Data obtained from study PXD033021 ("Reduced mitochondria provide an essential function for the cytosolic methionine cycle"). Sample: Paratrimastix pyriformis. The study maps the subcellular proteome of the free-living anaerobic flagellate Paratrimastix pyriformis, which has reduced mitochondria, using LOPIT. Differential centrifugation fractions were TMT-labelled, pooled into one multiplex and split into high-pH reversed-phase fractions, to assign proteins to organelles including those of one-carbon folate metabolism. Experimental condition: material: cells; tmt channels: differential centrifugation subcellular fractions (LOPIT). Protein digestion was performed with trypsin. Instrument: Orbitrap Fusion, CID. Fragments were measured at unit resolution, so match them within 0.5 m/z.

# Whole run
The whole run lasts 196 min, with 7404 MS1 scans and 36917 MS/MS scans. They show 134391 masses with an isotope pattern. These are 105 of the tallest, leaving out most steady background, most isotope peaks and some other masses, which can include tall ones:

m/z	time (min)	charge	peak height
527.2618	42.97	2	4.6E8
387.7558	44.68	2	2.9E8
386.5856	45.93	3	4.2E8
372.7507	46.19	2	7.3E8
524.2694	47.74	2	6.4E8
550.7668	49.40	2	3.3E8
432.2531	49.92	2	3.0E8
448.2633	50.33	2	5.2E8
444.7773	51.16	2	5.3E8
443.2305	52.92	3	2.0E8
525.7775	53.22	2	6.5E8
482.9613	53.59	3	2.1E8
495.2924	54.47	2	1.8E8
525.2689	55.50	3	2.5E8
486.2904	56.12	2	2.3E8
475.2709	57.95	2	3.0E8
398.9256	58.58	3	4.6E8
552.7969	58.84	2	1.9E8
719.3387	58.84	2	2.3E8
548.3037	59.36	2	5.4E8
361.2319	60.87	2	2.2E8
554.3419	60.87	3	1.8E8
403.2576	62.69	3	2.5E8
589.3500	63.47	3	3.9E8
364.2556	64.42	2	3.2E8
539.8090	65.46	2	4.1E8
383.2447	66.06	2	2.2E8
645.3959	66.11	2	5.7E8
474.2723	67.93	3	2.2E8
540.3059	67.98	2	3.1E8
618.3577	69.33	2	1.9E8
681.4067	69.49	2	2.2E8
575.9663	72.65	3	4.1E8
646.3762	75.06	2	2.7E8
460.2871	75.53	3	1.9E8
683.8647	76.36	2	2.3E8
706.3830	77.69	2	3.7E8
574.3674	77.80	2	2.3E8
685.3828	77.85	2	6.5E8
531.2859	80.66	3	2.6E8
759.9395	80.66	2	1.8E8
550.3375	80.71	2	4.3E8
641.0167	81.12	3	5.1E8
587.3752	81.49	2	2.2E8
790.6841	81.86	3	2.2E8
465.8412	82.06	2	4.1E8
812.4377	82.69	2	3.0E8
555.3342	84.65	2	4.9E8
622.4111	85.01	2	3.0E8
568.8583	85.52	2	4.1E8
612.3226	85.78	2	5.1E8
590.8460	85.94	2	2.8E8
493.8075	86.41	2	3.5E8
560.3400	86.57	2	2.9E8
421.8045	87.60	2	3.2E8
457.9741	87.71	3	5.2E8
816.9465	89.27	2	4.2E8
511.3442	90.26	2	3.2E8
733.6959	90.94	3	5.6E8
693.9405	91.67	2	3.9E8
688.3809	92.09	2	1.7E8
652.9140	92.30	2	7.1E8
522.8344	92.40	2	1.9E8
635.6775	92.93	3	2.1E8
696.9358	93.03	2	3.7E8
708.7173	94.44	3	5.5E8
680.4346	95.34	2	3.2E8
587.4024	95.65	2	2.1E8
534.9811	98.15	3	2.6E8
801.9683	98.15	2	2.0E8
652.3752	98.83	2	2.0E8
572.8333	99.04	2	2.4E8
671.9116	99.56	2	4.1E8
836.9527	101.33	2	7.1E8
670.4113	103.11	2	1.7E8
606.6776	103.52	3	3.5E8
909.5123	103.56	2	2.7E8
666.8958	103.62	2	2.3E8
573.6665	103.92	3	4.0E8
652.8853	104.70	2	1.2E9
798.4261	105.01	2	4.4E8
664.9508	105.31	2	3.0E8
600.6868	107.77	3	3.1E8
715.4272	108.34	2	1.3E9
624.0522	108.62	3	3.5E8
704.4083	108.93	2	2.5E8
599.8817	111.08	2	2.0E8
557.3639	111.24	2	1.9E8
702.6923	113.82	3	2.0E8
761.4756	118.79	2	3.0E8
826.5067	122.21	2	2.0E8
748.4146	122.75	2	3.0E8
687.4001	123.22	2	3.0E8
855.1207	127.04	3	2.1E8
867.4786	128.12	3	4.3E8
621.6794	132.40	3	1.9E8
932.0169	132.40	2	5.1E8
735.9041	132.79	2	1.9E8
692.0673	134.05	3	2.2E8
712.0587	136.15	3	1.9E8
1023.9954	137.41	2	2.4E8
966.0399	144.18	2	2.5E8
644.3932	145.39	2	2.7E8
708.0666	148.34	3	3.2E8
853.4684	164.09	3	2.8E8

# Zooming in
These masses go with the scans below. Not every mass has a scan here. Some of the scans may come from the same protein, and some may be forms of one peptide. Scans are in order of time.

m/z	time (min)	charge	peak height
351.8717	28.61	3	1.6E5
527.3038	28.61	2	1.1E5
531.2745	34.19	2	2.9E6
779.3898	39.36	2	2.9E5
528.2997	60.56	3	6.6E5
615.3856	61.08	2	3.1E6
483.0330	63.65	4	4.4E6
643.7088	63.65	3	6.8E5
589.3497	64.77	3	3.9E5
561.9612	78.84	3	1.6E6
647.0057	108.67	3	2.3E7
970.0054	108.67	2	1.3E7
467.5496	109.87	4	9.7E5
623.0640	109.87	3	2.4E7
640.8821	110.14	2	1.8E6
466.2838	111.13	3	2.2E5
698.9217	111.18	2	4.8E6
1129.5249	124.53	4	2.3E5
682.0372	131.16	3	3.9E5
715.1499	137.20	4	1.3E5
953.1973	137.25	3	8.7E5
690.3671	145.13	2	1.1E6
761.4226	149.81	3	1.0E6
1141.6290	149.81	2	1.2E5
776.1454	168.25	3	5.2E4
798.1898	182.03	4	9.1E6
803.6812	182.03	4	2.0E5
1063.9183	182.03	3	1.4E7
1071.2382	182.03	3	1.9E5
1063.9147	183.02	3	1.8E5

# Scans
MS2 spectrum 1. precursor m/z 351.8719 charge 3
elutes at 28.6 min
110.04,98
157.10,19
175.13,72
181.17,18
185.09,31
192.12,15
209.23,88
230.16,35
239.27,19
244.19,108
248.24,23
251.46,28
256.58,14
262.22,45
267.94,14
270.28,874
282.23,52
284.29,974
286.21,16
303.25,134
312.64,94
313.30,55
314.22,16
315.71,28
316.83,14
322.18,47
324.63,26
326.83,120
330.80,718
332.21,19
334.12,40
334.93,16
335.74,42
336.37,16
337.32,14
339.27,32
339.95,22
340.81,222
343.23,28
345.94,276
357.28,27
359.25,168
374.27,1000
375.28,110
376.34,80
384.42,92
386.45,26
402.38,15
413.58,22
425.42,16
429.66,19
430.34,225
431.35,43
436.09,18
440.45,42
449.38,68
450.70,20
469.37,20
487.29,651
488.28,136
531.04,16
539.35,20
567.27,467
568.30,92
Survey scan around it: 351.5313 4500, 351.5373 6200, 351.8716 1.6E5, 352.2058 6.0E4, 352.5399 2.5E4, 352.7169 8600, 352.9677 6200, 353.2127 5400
Leading candidate: (+229.16)-EAHIAQR
Estimated probability: 0.99
Assigned peaks:
110.04: immonium H
175.13: y1
244.19: y4²⁺
284.29: b3²⁺
303.25: y2
312.64: y5²⁺
340.81: b4²⁺
345.94: precursor-H2O³⁺
359.25: b1
374.27: y3
375.28: y3 M+1
430.34: b2
440.45: b6²⁺
487.29: y4
488.28: y4 M+1
539.35: a3
567.27: b3
568.30: b3 M+1

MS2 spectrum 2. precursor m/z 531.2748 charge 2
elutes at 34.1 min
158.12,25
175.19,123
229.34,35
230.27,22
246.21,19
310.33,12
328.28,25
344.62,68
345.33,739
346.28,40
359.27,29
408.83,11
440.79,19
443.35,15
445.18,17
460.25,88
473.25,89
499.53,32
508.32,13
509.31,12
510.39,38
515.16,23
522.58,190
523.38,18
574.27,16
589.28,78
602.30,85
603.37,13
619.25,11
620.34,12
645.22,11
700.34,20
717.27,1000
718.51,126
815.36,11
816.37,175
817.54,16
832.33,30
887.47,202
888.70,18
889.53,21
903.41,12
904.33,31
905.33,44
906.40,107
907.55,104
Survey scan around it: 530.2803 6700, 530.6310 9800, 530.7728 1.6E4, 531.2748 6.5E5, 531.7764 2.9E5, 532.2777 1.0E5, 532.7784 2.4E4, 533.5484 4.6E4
Leading candidate: (+229.16)-NEEDVAR
Estimated probability: 0.98
Assigned peaks:
158.12: y1-NH3
175.19: y1
328.28: y3-NH3
345.33: y3
460.25: y4
473.25: b2
522.58: precursor-H2O²⁺
589.28: y5
602.30: b3
603.37: b3 M+1
717.27: b4
816.37: b5
817.54: b5 M+1
887.47: b6

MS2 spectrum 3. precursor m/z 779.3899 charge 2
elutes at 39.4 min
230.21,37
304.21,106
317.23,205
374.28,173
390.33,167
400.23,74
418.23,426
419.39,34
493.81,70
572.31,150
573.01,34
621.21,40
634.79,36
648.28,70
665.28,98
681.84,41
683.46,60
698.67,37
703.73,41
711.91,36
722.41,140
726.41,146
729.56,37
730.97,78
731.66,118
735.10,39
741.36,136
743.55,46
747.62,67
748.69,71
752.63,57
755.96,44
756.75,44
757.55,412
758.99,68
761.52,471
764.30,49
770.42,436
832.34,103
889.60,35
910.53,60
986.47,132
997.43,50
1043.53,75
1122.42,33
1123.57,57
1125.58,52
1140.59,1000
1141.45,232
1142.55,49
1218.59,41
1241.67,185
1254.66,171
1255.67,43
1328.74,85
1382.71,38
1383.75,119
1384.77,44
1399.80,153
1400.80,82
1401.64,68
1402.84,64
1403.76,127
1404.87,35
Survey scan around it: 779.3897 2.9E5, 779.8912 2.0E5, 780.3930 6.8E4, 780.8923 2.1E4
Leading candidate: (+229.16)-STPGPGPSSQEER
Estimated probability: 0.99
Assigned peaks:
304.21: y2
317.23: b1
390.33: a2
400.23: b2-H2O
418.23: b2
419.39: b2 M+1
493.81: y9²⁺
572.31: b4
648.28: y5
726.41: b6
770.42: precursor-H2O²⁺
832.34: y7
910.53: b8
986.47: y9
997.43: b9
1043.53: y10
1123.57: y11-NH3
1125.58: b10
1140.59: y11
1141.45: y11 M+1
1241.67: y12
1254.66: b11
1255.67: b11 M+1
1383.75: b12
1384.77: b12 M+1

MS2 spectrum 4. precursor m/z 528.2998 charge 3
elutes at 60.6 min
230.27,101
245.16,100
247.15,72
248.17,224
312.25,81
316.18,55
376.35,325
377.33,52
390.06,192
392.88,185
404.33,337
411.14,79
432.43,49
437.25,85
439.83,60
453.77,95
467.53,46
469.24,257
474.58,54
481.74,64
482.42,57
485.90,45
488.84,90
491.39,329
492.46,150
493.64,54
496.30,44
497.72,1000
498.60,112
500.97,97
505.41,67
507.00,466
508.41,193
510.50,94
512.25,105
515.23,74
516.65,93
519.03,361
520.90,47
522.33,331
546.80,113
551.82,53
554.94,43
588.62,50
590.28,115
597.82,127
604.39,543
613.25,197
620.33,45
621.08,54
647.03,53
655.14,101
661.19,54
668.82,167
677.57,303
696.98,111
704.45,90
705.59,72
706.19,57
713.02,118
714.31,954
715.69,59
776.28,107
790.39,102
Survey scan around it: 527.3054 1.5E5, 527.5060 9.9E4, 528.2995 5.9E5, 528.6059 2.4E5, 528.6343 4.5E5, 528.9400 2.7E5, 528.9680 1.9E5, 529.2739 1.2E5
Leading candidate: (+229.16)-ERYEVSVDK(+229.16)
Estimated probability: 0.99
Assigned peaks:
376.35: y1
377.33: y1 M+1
404.33: b4²⁺
491.39: y2
497.72: b6²⁺
515.23: b2
522.33: precursor-H2O³⁺
546.80: b7²⁺
590.28: y3
604.39: b8²⁺
613.25: y8²⁺
677.57: y4

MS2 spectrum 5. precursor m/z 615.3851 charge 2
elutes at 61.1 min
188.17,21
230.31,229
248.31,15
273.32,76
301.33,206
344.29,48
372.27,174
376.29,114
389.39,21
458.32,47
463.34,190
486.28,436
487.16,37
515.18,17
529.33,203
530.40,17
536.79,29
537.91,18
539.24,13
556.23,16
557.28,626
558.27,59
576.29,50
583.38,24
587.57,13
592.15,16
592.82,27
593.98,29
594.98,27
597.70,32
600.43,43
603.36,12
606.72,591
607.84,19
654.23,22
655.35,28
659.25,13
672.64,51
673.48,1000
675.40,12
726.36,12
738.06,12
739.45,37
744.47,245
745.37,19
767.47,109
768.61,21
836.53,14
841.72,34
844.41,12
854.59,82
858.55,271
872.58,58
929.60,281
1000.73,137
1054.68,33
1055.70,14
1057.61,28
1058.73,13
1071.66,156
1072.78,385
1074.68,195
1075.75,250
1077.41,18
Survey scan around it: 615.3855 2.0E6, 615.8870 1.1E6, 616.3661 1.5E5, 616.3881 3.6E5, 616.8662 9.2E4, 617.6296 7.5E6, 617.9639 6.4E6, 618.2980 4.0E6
Leading candidate: (+229.16)-AANAPLSK(+229.16)
Estimated probability: 0.99
Assigned peaks:
273.32: a1
301.33: b1
344.29: a2
372.27: b2
376.29: y1
458.32: a3
463.34: y2
486.28: b3
487.16: b3 M+1
529.33: a4
557.28: b4
558.27: b4 M+1
576.29: y3
606.72: precursor-H2O²⁺
673.48: y4
739.45: a6
744.47: y5
745.37: y5 M+1
767.47: b6
768.61: b6 M+1
836.53: b7-H2O
854.59: b7
858.55: y6
929.60: y7

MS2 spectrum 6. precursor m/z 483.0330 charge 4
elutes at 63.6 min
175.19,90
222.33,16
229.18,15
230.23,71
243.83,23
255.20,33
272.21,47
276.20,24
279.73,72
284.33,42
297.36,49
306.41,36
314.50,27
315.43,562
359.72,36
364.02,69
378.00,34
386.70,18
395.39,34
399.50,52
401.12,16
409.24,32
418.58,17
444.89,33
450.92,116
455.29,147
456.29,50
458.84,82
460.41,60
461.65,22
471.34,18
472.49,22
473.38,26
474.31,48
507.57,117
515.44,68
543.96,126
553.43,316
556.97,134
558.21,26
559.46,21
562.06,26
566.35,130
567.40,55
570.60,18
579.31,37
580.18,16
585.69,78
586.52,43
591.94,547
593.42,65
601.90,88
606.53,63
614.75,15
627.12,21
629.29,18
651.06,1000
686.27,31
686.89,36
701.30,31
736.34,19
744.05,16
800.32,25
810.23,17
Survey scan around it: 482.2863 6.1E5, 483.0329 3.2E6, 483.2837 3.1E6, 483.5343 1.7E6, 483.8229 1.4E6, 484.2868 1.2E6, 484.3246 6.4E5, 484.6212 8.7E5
Leading candidate: (+229.16)-GRDC(+57.02)VVLGVDK(+229.16)PR
Estimated probability: 0.99
Assigned peaks:
175.19: y1
272.21: y2
315.43: y3²⁺
450.92: y6²⁺
458.84: b6²⁺
507.57: y7²⁺
515.44: b7²⁺
543.96: b8²⁺
553.43: b11³⁺
556.97: y8²⁺
593.42: b9²⁺
606.53: y9²⁺
651.06: b10²⁺
701.30: b4-NH3

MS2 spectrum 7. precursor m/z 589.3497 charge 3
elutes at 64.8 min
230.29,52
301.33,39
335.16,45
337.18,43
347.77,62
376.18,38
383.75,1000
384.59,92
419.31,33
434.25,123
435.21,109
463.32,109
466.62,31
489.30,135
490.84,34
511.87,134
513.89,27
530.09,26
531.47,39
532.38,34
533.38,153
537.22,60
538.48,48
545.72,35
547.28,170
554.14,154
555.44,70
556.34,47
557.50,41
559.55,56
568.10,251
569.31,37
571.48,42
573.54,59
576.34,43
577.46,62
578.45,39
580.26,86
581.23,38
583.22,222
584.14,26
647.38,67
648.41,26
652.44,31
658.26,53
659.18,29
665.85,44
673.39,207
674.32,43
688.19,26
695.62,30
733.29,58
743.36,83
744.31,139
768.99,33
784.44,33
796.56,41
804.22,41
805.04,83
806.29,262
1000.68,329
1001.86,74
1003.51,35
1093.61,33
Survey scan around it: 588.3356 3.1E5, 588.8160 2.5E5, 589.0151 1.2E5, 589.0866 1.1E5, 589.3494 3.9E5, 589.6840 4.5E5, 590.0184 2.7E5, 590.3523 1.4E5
Against scan 5, the neutral mass is about 536.27 Da heavier. Shared peaks include that scan's b1, y1, y2, y3, y4 and y5. Shifted by that mass: scan 5's b4 to 1093.61 (b9 here).
Leading candidate: (+229.16)-APRPDAANAPLSK(+229.16)
Estimated probability: 0.99
Assigned peaks:
301.33: b1
376.18: y1
383.75: b5²⁺
419.31: b6²⁺
463.32: y2
489.30: y12³⁺
511.87: b8²⁺
547.28: b9²⁺
554.14: b3
576.34: y3
652.44: b11²⁺
673.39: y4
674.32: y4 M+1
744.31: y5
1000.68: y8
1001.86: y8 M+1
1093.61: b9

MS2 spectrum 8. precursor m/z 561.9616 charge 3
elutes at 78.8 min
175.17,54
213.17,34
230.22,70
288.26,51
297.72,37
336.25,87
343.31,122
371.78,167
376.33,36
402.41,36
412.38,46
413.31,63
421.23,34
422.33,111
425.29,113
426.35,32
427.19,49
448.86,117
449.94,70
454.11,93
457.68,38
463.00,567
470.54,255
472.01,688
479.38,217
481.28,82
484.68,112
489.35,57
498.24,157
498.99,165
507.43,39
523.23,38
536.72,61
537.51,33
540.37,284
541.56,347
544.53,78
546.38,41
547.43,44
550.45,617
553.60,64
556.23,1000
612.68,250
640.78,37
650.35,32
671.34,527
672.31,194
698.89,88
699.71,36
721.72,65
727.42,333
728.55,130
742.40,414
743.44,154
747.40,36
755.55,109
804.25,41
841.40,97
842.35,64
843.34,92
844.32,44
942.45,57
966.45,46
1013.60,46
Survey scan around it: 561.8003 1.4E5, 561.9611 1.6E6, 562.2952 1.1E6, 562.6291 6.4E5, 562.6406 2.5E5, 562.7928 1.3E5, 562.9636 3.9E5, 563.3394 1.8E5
Leading candidate: (+229.16)-LPTADNTAMDHLR
Estimated probability: 0.99
Assigned peaks:
175.17: y1
213.17: y3²⁺
288.26: y2
336.25: y5²⁺
343.31: b1
371.78: y6²⁺
421.23: b6²⁺
422.33: b2-H2O or y7²⁺
425.29: y3
426.35: y3 M+1
463.00: b7-H2O²⁺
472.01: b7²⁺
479.38: y8²⁺
498.24: b8-H2O²⁺
507.43: b8²⁺
536.72: y9²⁺
540.37: y4
541.56: b3
556.23: precursor-H2O³⁺
671.34: y5
672.31: y5 M+1
698.89: b11²⁺
727.42: b5
728.55: b5 M+1
742.40: y6
743.44: y6 M+1
755.55: b12²⁺
841.40: b6
842.35: b6 M+1
843.34: y7
844.32: y7 M+1
942.45: b7
1013.60: b8

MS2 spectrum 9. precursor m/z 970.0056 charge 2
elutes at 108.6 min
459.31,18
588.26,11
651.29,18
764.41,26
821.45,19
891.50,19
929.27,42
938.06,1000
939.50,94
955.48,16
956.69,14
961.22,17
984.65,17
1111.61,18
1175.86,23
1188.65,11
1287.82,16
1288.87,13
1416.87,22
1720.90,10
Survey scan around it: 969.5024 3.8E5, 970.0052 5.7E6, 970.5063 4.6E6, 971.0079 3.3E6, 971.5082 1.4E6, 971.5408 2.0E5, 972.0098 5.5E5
Leading candidate: (+229.16)-GNYSLGYGFVEM(+15.99)K(+229.16)
Estimated probability: 0.99
Assigned peaks:
764.41: b5
821.45: b6
984.65: b7
1175.86: y8
1188.65: b9
1287.82: b10
1416.87: b11

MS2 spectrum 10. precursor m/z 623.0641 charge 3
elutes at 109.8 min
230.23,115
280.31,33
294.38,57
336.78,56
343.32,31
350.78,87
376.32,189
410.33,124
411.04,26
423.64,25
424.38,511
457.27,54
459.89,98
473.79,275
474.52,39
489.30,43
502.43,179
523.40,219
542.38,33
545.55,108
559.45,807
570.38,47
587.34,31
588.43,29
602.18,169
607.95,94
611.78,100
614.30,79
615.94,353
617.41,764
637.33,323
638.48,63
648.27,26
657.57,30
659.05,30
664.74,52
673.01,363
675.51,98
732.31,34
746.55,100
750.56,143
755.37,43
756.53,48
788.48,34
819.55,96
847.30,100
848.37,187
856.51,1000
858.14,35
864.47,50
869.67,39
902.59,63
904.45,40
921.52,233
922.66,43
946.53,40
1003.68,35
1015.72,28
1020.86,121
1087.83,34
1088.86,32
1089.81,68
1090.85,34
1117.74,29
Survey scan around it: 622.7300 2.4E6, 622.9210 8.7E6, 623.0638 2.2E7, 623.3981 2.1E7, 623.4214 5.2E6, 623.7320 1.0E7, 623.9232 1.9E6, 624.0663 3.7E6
Leading candidate: (+229.16)-K(+229.16)LFVGNLNFK(+229.16)
Estimated probability: 0.99
Assigned peaks:
294.38: b1²⁺
350.78: b2²⁺
376.32: y1
424.38: b3²⁺
473.79: b4²⁺
502.43: b5²⁺
523.40: y2
559.45: a1 or b6²⁺
587.34: b1
615.94: b7²⁺
617.41: precursor-H2O³⁺
637.33: y3
638.48: y3 M+1
673.01: b8²⁺
746.55: b9²⁺
750.56: y4
819.55: a3
864.47: y5
921.52: y6
922.66: y6 M+1
1003.68: b5
1020.86: y7
1117.74: b6

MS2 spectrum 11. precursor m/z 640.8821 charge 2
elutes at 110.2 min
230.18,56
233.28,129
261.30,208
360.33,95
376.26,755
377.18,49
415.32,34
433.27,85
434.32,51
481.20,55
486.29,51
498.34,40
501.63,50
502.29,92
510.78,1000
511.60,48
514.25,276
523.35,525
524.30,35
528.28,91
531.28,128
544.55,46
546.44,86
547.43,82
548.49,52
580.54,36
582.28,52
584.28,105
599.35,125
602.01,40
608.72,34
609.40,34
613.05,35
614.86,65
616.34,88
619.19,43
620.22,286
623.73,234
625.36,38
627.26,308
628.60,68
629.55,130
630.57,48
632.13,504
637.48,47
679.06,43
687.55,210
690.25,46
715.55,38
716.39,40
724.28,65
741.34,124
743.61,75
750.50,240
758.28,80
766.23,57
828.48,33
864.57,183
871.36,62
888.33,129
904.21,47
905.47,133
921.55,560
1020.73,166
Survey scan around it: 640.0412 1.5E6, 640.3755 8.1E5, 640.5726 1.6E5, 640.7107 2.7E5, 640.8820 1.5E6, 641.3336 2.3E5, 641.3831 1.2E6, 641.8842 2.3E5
Relative to scan 10, this peptide measures about 586.42 Da lighter. Recurring here: scan 10's y1, y2, y3, y4, y5, y6 and y7. Moved by the same mass: scan 10's b6 to 531.28 (b5 here).
Leading candidate: LFVGNLNFK(+229.16)
Estimated probability: 0.99
Assigned peaks:
233.28: a2
261.30: b2
360.33: b3
376.26: y1
377.18: y1 M+1
510.78: y7²⁺
514.25: b5-NH3
523.35: y2
524.30: y2 M+1
531.28: b5
584.28: y8²⁺
632.13: precursor-H2O²⁺
637.48: y3
741.34: b7-NH3
750.50: y4
864.57: y5
905.47: b8
921.55: y6
1020.73: y7

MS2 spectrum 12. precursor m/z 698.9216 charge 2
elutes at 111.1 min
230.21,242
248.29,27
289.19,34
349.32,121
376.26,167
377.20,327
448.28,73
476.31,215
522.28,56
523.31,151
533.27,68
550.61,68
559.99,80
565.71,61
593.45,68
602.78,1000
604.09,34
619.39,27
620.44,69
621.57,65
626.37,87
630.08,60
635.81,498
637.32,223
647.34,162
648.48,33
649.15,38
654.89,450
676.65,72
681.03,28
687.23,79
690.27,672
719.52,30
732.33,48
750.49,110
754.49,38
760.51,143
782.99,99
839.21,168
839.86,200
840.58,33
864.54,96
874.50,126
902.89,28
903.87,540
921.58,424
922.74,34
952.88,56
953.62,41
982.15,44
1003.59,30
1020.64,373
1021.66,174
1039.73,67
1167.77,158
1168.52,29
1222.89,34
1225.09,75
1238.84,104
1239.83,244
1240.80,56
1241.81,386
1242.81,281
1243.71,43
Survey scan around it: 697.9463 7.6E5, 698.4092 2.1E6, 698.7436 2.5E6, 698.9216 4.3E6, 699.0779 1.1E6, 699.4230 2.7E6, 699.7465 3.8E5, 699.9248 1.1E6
Compared with scan 11, this peptide measures about 116.08 Da heavier. Shared peaks include that scan's y1, y2, y3, y4, y5, y6 and y7. Moved by the same mass: scan 11's b2 to 377.20 (b1 here), b3 to 476.31 (b2 here), b5 to 647.34 (b4 here).
Leading candidate: (+229.16)-FVGNLNFK(+229.16)
Estimated probability: 0.99
Assigned peaks:
349.32: a1
376.26: y1
377.20: b1
448.28: a2
476.31: b2
523.31: y2
533.27: b3
620.44: y3-NH3
637.32: y3
647.34: b4
648.48: b4 M+1
690.27: precursor-H2O²⁺
750.49: y4
760.51: b5
864.54: y5
874.50: b6
921.58: y6
922.74: y6 M+1
1020.64: y7

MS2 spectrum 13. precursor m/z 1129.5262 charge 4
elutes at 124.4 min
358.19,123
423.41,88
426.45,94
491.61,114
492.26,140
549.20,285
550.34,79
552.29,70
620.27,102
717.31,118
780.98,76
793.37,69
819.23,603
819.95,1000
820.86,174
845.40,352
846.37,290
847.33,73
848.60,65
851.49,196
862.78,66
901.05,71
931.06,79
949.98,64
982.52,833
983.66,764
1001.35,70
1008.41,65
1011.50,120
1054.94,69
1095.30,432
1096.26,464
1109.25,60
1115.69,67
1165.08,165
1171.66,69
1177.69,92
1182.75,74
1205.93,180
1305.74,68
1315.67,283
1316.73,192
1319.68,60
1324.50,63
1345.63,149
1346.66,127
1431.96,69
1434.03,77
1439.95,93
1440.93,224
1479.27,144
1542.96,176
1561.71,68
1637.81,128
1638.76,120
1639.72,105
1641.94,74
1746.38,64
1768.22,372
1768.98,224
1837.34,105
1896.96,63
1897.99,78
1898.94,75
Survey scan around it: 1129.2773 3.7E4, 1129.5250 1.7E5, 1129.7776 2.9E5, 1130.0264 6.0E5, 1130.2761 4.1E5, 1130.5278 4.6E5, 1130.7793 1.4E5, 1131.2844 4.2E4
Leading candidate: (+229.16)-GAPPQGNMPPQQGAYYGYGYPAYGYPPQGSYYPQAPYGGR
Estimated probability: 0.90
Assigned peaks:
358.19: b2
423.41: y8²⁺
426.45: b7²⁺
549.20: y5
550.34: y5 M+1
552.29: b4
620.27: y6
780.98: b14²⁺
819.23: y15²⁺
845.40: y8
851.49: b7
901.05: y16²⁺
982.52: b8
1008.41: y9
1095.30: y20²⁺
1171.66: y10
1315.67: y12
1316.73: y12 M+1
1439.95: b25²⁺
1479.27: b26-H2O²⁺
1637.81: y15
1638.76: y15 M+1

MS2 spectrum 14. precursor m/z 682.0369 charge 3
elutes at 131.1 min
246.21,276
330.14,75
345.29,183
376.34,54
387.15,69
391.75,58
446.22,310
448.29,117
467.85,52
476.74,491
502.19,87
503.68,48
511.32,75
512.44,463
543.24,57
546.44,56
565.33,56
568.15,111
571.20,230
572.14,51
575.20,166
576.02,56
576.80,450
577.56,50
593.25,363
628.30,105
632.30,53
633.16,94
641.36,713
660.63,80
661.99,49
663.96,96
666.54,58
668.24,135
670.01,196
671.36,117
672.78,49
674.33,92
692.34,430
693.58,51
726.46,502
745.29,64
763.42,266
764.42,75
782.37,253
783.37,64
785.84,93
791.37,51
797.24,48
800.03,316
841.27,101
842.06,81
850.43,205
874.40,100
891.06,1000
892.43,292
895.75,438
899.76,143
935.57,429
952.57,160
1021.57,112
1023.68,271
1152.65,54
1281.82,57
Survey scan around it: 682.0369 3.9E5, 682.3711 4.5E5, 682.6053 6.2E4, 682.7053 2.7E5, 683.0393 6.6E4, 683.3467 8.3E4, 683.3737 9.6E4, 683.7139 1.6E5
Leading candidate: (+229.16)-LDLPNLGAEEAVM(+15.99)TVAR
Estimated probability: 0.99
Assigned peaks:
246.21: y2
345.29: y3
446.22: y4
448.29: b6²⁺
476.74: b7²⁺
502.19: y9-H2O²⁺
511.32: y9²⁺
512.44: b8²⁺
543.24: a3
571.20: b3
572.14: b3 M+1
575.20: y11²⁺ or y5-H2O
576.80: b9²⁺
593.25: y5
641.36: b10²⁺
668.24: b4 or b11-H2O²⁺
674.33: y6-H2O
692.34: y6
726.46: b12²⁺
745.29: y7-H2O
763.42: y7
782.37: b5
783.37: b5 M+1
800.03: b13²⁺
850.43: b14²⁺
874.40: y8-H2O
891.06: b15-H2O²⁺
892.43: y8
895.75: b6
899.76: b15²⁺
935.57: b16²⁺
952.57: b7
1021.57: y9
1023.68: b8
1152.65: b9
1281.82: b10

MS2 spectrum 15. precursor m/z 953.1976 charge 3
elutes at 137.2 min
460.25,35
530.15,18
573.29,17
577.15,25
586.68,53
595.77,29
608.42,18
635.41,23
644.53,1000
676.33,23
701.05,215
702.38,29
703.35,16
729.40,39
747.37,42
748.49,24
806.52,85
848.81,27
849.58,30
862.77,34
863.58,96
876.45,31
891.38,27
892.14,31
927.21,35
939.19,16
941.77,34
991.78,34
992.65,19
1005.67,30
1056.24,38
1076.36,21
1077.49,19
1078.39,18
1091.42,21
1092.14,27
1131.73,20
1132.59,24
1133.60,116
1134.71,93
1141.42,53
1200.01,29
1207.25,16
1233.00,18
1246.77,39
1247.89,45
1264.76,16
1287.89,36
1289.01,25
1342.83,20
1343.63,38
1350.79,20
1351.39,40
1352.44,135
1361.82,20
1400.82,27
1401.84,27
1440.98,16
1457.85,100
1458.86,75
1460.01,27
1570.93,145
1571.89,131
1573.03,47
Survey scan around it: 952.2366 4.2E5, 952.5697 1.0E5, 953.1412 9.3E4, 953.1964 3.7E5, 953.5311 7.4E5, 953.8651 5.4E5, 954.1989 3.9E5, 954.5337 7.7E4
Leading candidate: (+229.16)-TELEK(+229.16)LDLPNLGAEEAVMTVAR
Estimated probability: 0.99
Assigned peaks:
460.25: b2
644.53: b7²⁺
676.33: y6
701.05: b8²⁺
702.38: b4
703.35: b4 M+1
747.37: y7
748.49: y7 M+1
806.52: b10²⁺
876.45: y8
927.21: b13²⁺
991.78: b14²⁺
1005.67: y9
1056.24: b15²⁺
1133.60: y11
1134.71: y11 M+1
1141.42: b17²⁺
1246.77: y12
1287.89: b7
1289.01: b7 M+1
1400.82: b8
1401.84: b8 M+1
1457.85: y14
1458.86: y14 M+1
1570.93: y15
1571.89: y15 M+1

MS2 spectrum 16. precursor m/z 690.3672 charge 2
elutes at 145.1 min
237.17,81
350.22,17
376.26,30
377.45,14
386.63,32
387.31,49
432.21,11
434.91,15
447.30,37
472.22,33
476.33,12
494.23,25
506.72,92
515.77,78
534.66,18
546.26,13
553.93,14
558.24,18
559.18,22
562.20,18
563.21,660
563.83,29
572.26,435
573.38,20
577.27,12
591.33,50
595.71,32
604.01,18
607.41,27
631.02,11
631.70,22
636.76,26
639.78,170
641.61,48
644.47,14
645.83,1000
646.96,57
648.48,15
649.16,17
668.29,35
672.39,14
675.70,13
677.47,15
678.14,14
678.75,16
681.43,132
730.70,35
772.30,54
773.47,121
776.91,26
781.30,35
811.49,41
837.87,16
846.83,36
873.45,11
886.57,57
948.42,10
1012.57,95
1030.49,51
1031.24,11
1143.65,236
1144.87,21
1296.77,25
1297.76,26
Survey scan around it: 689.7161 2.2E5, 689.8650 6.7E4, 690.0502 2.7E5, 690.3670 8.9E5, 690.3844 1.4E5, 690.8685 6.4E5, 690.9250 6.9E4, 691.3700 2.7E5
Leading candidate: (+229.16)-TTPDELGSLFA
Estimated probability: 0.99
Assigned peaks:
237.17: y2
350.22: y3
494.23: y5
607.41: y6
681.43: precursor-H2O²⁺
773.47: b5
886.57: b6
1012.57: b8-H2O
1030.49: b8
1143.65: b9

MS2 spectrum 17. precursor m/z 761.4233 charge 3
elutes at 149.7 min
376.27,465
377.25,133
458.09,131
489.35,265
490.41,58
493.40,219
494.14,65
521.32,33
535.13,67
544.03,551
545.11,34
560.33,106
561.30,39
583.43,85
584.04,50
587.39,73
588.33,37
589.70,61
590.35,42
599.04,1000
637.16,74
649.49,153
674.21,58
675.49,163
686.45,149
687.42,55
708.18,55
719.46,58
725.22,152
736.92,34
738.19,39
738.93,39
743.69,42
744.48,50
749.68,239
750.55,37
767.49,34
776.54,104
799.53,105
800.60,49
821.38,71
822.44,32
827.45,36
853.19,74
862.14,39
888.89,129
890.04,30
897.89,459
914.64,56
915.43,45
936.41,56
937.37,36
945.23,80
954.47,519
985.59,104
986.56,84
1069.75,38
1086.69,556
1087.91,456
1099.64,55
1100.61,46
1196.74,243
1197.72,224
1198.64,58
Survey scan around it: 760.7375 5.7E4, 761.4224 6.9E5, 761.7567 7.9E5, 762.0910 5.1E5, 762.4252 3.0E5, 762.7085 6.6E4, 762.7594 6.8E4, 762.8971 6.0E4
Leading candidate: (+229.16)-FPLVLDATPYC(+57.02)TDALK(+229.16)
Estimated probability: 0.99
Assigned peaks:
376.27: y1
489.35: y2
490.41: y2 M+1
493.40: b7²⁺
544.03: b8²⁺
560.33: y3
561.30: y3 M+1
583.43: b9-H2O²⁺
587.39: b3
588.33: b3 M+1
599.04: y8²⁺
649.49: y9²⁺
675.49: y4
686.45: b4
687.42: b4 M+1
776.54: y5
799.53: b5
800.60: b5 M+1
862.14: b13²⁺
897.89: b14²⁺
914.64: b6
954.47: b15²⁺
985.59: b7
1086.69: b8
1099.64: y7
1100.61: y7 M+1
1196.74: y8
1197.72: y8 M+1

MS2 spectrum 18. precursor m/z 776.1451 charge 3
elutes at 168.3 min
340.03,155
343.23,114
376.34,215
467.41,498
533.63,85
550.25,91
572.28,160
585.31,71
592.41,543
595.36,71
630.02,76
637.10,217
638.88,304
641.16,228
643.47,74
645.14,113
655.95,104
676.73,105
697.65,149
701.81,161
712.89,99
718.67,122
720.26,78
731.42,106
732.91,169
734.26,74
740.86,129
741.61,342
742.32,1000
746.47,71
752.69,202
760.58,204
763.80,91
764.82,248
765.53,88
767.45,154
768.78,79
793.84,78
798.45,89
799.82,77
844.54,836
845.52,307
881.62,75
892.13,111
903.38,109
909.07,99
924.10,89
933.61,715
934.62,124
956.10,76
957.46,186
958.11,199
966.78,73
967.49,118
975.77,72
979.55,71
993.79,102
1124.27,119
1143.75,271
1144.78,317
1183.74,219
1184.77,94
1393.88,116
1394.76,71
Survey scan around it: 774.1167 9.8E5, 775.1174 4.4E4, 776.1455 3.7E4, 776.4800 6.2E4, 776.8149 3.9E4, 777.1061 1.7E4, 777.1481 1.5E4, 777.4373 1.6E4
Leading candidate: (+229.16)-FQLLLPNQPLPPAVLLPAR
Estimated probability: 0.85
Other possibilities: anything else, probability 0.15
Assigned peaks:
343.23: y3
467.41: y9²⁺
572.28: y11²⁺
592.41: b8²⁺
641.16: b9²⁺
697.65: b10²⁺
731.42: b4
742.32: y14²⁺
798.45: y15²⁺
844.54: b5
845.52: b5 M+1
933.61: y9
934.62: y9 M+1
966.78: y18-H2O²⁺
975.77: y18²⁺
1143.75: y11
1183.74: b8
1184.77: b8 M+1
1393.88: b10
1394.76: b10 M+1

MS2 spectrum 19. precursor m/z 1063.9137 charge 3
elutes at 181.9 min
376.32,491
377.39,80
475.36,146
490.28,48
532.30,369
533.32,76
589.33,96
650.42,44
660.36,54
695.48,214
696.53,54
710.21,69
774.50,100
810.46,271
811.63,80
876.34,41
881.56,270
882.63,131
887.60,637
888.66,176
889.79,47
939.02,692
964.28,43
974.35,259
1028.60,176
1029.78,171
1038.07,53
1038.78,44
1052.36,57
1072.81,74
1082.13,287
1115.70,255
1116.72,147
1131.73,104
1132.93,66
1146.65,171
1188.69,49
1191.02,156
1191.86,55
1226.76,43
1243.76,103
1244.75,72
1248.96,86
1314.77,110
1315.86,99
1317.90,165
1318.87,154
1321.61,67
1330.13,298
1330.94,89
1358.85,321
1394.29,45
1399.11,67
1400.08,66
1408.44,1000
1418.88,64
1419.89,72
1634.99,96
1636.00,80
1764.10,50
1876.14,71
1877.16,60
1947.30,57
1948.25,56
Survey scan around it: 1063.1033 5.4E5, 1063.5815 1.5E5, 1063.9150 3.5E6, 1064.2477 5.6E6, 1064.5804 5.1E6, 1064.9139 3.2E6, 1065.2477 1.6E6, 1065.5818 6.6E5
Leading candidate: (+229.16)-LFVANLPFSVTSEQLAQSFADYGVK(+229.16)
Estimated probability: 0.99
Assigned peaks:
376.32: y1
377.39: y1 M+1
475.36: y2
490.28: b2
532.30: y3
533.32: y3 M+1
589.33: b3
660.36: b4
695.48: y4
696.53: y4 M+1
774.50: b5
810.46: y5
811.63: y5 M+1
881.56: y6
882.63: y6 M+1
887.60: b6
888.66: b6 M+1
939.02: b15²⁺
974.35: b16²⁺
1028.60: y7
1038.07: b17²⁺
1072.81: b18-H2O²⁺
1115.70: y8
1116.72: y8 M+1
1131.73: b8
1132.93: b8 M+1
1191.02: b20²⁺
1226.76: y9-NH3
1243.76: y9
1244.75: y9 M+1
1314.77: y10
1315.86: y10 M+1
1317.90: b10
1318.87: b10 M+1
1330.13: b22²⁺
1418.88: b11
1419.89: b11 M+1
1634.99: b13
1636.00: b13 M+1
1876.14: b15
1877.16: b15 M+1
1947.30: b16
1948.25: b16 M+1

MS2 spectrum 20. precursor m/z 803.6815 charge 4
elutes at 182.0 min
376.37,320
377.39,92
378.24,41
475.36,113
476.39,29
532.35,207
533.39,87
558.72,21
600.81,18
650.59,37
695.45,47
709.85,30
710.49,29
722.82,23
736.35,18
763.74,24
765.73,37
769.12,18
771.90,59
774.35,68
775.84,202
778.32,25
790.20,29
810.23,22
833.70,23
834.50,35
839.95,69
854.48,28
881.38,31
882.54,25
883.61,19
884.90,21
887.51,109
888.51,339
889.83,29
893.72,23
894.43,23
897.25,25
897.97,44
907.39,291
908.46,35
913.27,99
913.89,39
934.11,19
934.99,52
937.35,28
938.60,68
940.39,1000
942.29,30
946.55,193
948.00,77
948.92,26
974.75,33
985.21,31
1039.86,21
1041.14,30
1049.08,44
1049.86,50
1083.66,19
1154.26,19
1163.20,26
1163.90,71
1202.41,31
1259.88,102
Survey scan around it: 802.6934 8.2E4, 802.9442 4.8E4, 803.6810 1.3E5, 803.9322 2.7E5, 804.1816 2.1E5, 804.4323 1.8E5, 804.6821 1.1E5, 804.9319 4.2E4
Compared with scan 19, this peptide measures about 21.98 Da heavier. Recurring here: that scan's b6, y1, y2, y3 and y4. Shifted by that mass, divided by the ion's charge: that scan's b16²⁺ to 985.21, b17²⁺ to 1049.08.
Leading candidate: (+229.16)-LFVANLPFSVTSEQLAQSFADYGVK(+229.16) and a sodium ion in place of a proton (+21.982 Da), position not fixed by the fragments
Estimated probability: 0.90
Assigned peaks:
376.37: y1
377.39: y1 M+1
475.36: y2
476.39: y2 M+1
532.35: y3
533.39: y3 M+1
695.45: y4
887.51: b6
888.51: y14-H2O²⁺
940.39: b15-H2O²⁺
948.00: y15²⁺
985.21: b16²⁺
1041.14: y17²⁺
1049.08: b17²⁺
1163.20: y19²⁺

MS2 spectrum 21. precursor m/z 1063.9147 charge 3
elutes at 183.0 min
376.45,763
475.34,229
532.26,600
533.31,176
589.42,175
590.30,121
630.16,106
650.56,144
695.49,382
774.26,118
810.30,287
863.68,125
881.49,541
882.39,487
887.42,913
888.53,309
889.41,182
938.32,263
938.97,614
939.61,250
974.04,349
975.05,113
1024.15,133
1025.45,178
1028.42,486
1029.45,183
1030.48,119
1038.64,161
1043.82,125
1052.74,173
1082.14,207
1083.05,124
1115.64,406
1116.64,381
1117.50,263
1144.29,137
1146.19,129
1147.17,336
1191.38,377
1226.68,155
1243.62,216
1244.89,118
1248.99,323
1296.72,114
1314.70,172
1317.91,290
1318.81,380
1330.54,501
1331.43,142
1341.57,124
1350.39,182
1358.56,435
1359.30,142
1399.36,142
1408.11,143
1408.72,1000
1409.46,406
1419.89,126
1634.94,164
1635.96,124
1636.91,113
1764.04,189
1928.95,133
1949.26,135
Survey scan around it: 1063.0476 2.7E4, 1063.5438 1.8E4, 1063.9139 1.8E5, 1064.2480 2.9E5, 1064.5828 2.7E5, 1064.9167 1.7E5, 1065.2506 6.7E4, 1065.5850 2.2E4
Same precursor as scan 19. Shared peaks include that scan's y3, y4, y5, y6, y7, y8, y9 and y10.
Leading candidate: (+229.16)-LFVANLPFSVTSEQLAQSFADYGVK(+229.16)
Estimated probability: 0.99
Assigned peaks:
376.45: y1
475.34: y2
532.26: y3
533.31: y3 M+1
589.42: b3
695.49: y4
774.26: b5
810.30: y5
881.49: y6
887.42: b6
888.53: b6 M+1
938.97: b15²⁺
974.04: b16²⁺
1028.42: y7
1029.45: y7 M+1
1115.64: y8
1146.19: b19-H2O²⁺
1226.68: y9-NH3
1243.62: y9
1296.72: y10-H2O
1314.70: y10
1317.91: b10
1358.56: b23²⁺
1408.11: b24²⁺
1634.94: b13
1635.96: b13 M+1

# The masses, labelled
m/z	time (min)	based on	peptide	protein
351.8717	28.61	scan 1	(+229.16)-EAHIAQR	Glycine-rich RNA binding protein (A0ABQ8U990)
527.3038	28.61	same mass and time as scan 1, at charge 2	(+229.16)-EAHIAQR	Glycine-rich RNA binding protein (A0ABQ8U990)
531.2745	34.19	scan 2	(+229.16)-NEEDVAR	Glycine-rich RNA binding protein (A0ABQ8U990)
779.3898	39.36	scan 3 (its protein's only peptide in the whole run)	(+229.16)-STPGPGPSSQEER	Uncharacterized protein (A0ABQ8UEN0) (rests on one peptide)
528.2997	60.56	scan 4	(+229.16)-ERYEVSVDK(+229.16)	ubiquitinyl hydrolase 1 (A0ABQ8UU85)
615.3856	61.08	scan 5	(+229.16)-AANAPLSK(+229.16)	Glycine-rich RNA binding protein (A0ABQ8U990)
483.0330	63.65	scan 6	(+229.16)-GRDC(+57.02)VVLGVDK(+229.16)PR	Proteasome subunit alpha type-3 (A0ABQ8U9T7)
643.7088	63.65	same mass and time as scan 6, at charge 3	(+229.16)-GRDC(+57.02)VVLGVDK(+229.16)PR	Proteasome subunit alpha type-3 (A0ABQ8U9T7)
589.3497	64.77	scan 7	(+229.16)-APRPDAANAPLSK(+229.16)	Glycine-rich RNA binding protein (A0ABQ8U990)
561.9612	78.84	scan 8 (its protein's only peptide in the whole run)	(+229.16)-LPTADNTAMDHLR	alpha-1,2-Mannosidase (A0ABQ8UKF1) (rests on one peptide)
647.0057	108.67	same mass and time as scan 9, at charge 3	(+229.16)-GNYSLGYGFVEM(+15.99)K(+229.16)	Glycine-rich RNA binding protein (A0ABQ8U990)
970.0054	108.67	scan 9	(+229.16)-GNYSLGYGFVEM(+15.99)K(+229.16)	Glycine-rich RNA binding protein (A0ABQ8U990)
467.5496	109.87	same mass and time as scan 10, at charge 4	(+229.16)-K(+229.16)LFVGNLNFK(+229.16)	Glycine-rich RNA binding protein (A0ABQ8U990)
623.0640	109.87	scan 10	(+229.16)-K(+229.16)LFVGNLNFK(+229.16)	Glycine-rich RNA binding protein (A0ABQ8U990)
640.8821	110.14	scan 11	LFVGNLNFK(+229.16)	Glycine-rich RNA binding protein (A0ABQ8U990)
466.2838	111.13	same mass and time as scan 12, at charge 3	(+229.16)-FVGNLNFK(+229.16)	Glycine-rich RNA binding protein (A0ABQ8U990)
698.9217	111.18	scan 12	(+229.16)-FVGNLNFK(+229.16)	Glycine-rich RNA binding protein (A0ABQ8U990)
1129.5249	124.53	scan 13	(+229.16)-GAPPQGNMPPQQGAYYGYGYPAYGYPPQGSYYPQAPYGGR	Glycine-rich RNA binding protein (A0ABQ8U990)
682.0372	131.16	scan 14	(+229.16)-LDLPNLGAEEAVM(+15.99)TVAR	Proteasome subunit alpha type-3 (A0ABQ8U9T7)
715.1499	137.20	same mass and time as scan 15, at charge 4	(+229.16)-TELEK(+229.16)LDLPNLGAEEAVMTVAR	Proteasome subunit alpha type-3 (A0ABQ8U9T7)
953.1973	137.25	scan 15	(+229.16)-TELEK(+229.16)LDLPNLGAEEAVMTVAR	Proteasome subunit alpha type-3 (A0ABQ8U9T7)
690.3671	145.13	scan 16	(+229.16)-TTPDELGSLFA	Glycine-rich RNA binding protein (A0ABQ8U990)
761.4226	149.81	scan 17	(+229.16)-FPLVLDATPYC(+57.02)TDALK(+229.16)	ubiquitinyl hydrolase 1 (A0ABQ8UU85)
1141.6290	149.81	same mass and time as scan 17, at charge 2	(+229.16)-FPLVLDATPYC(+57.02)TDALK(+229.16)	ubiquitinyl hydrolase 1 (A0ABQ8UU85)
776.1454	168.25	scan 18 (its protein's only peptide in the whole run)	(+229.16)-FQLLLPNQPLPPAVLLPAR	C2 domain-containing protein (A0ABQ8UJ39) (rests on one peptide)
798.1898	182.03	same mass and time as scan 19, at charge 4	(+229.16)-LFVANLPFSVTSEQLAQSFADYGVK(+229.16)	Glycine-rich RNA binding protein (A0ABQ8U990)
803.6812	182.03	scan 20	(+229.16)-LFVANLPFSVTSEQLAQSFADYGVK(+229.16) with a sodium ion in place of a proton (+21.982 Da); the site is not settled	Glycine-rich RNA binding protein (A0ABQ8U990)
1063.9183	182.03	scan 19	(+229.16)-LFVANLPFSVTSEQLAQSFADYGVK(+229.16)	Glycine-rich RNA binding protein (A0ABQ8U990)
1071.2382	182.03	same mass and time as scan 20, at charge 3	(+229.16)-LFVANLPFSVTSEQLAQSFADYGVK(+229.16) and a sodium ion in place of a proton (+21.982 Da), position not fixed by the fragments	Glycine-rich RNA binding protein (A0ABQ8U990)
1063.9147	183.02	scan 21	(+229.16)-LFVANLPFSVTSEQLAQSFADYGVK(+229.16)	Glycine-rich RNA binding protein (A0ABQ8U990)

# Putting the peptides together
- Scans 1, 2, 5, 7, 9, 10, 11, 12, 13, 16, 19, 20 and 21: 11 peptides of Glycine-rich RNA binding protein (PAPYR_9071, A0ABQ8U990). These scans cover residues 287-307, 321-340, 388-427, 437-449 and 452-483 of its 547 residues.
- Scans 4 and 17: 2 peptides of ubiquitinyl hydrolase 1 (PAPYR_3697, A0ABQ8UU85). These scans cover residues 37-45 and 371-386 of its 553 residues.
- Scans 6, 14 and 15: 3 peptides of Proteasome subunit alpha type-3 (PAPYR_10612, A0ABQ8U9T7). These scans cover residues 43-55 and 176-197 of its 251 residues.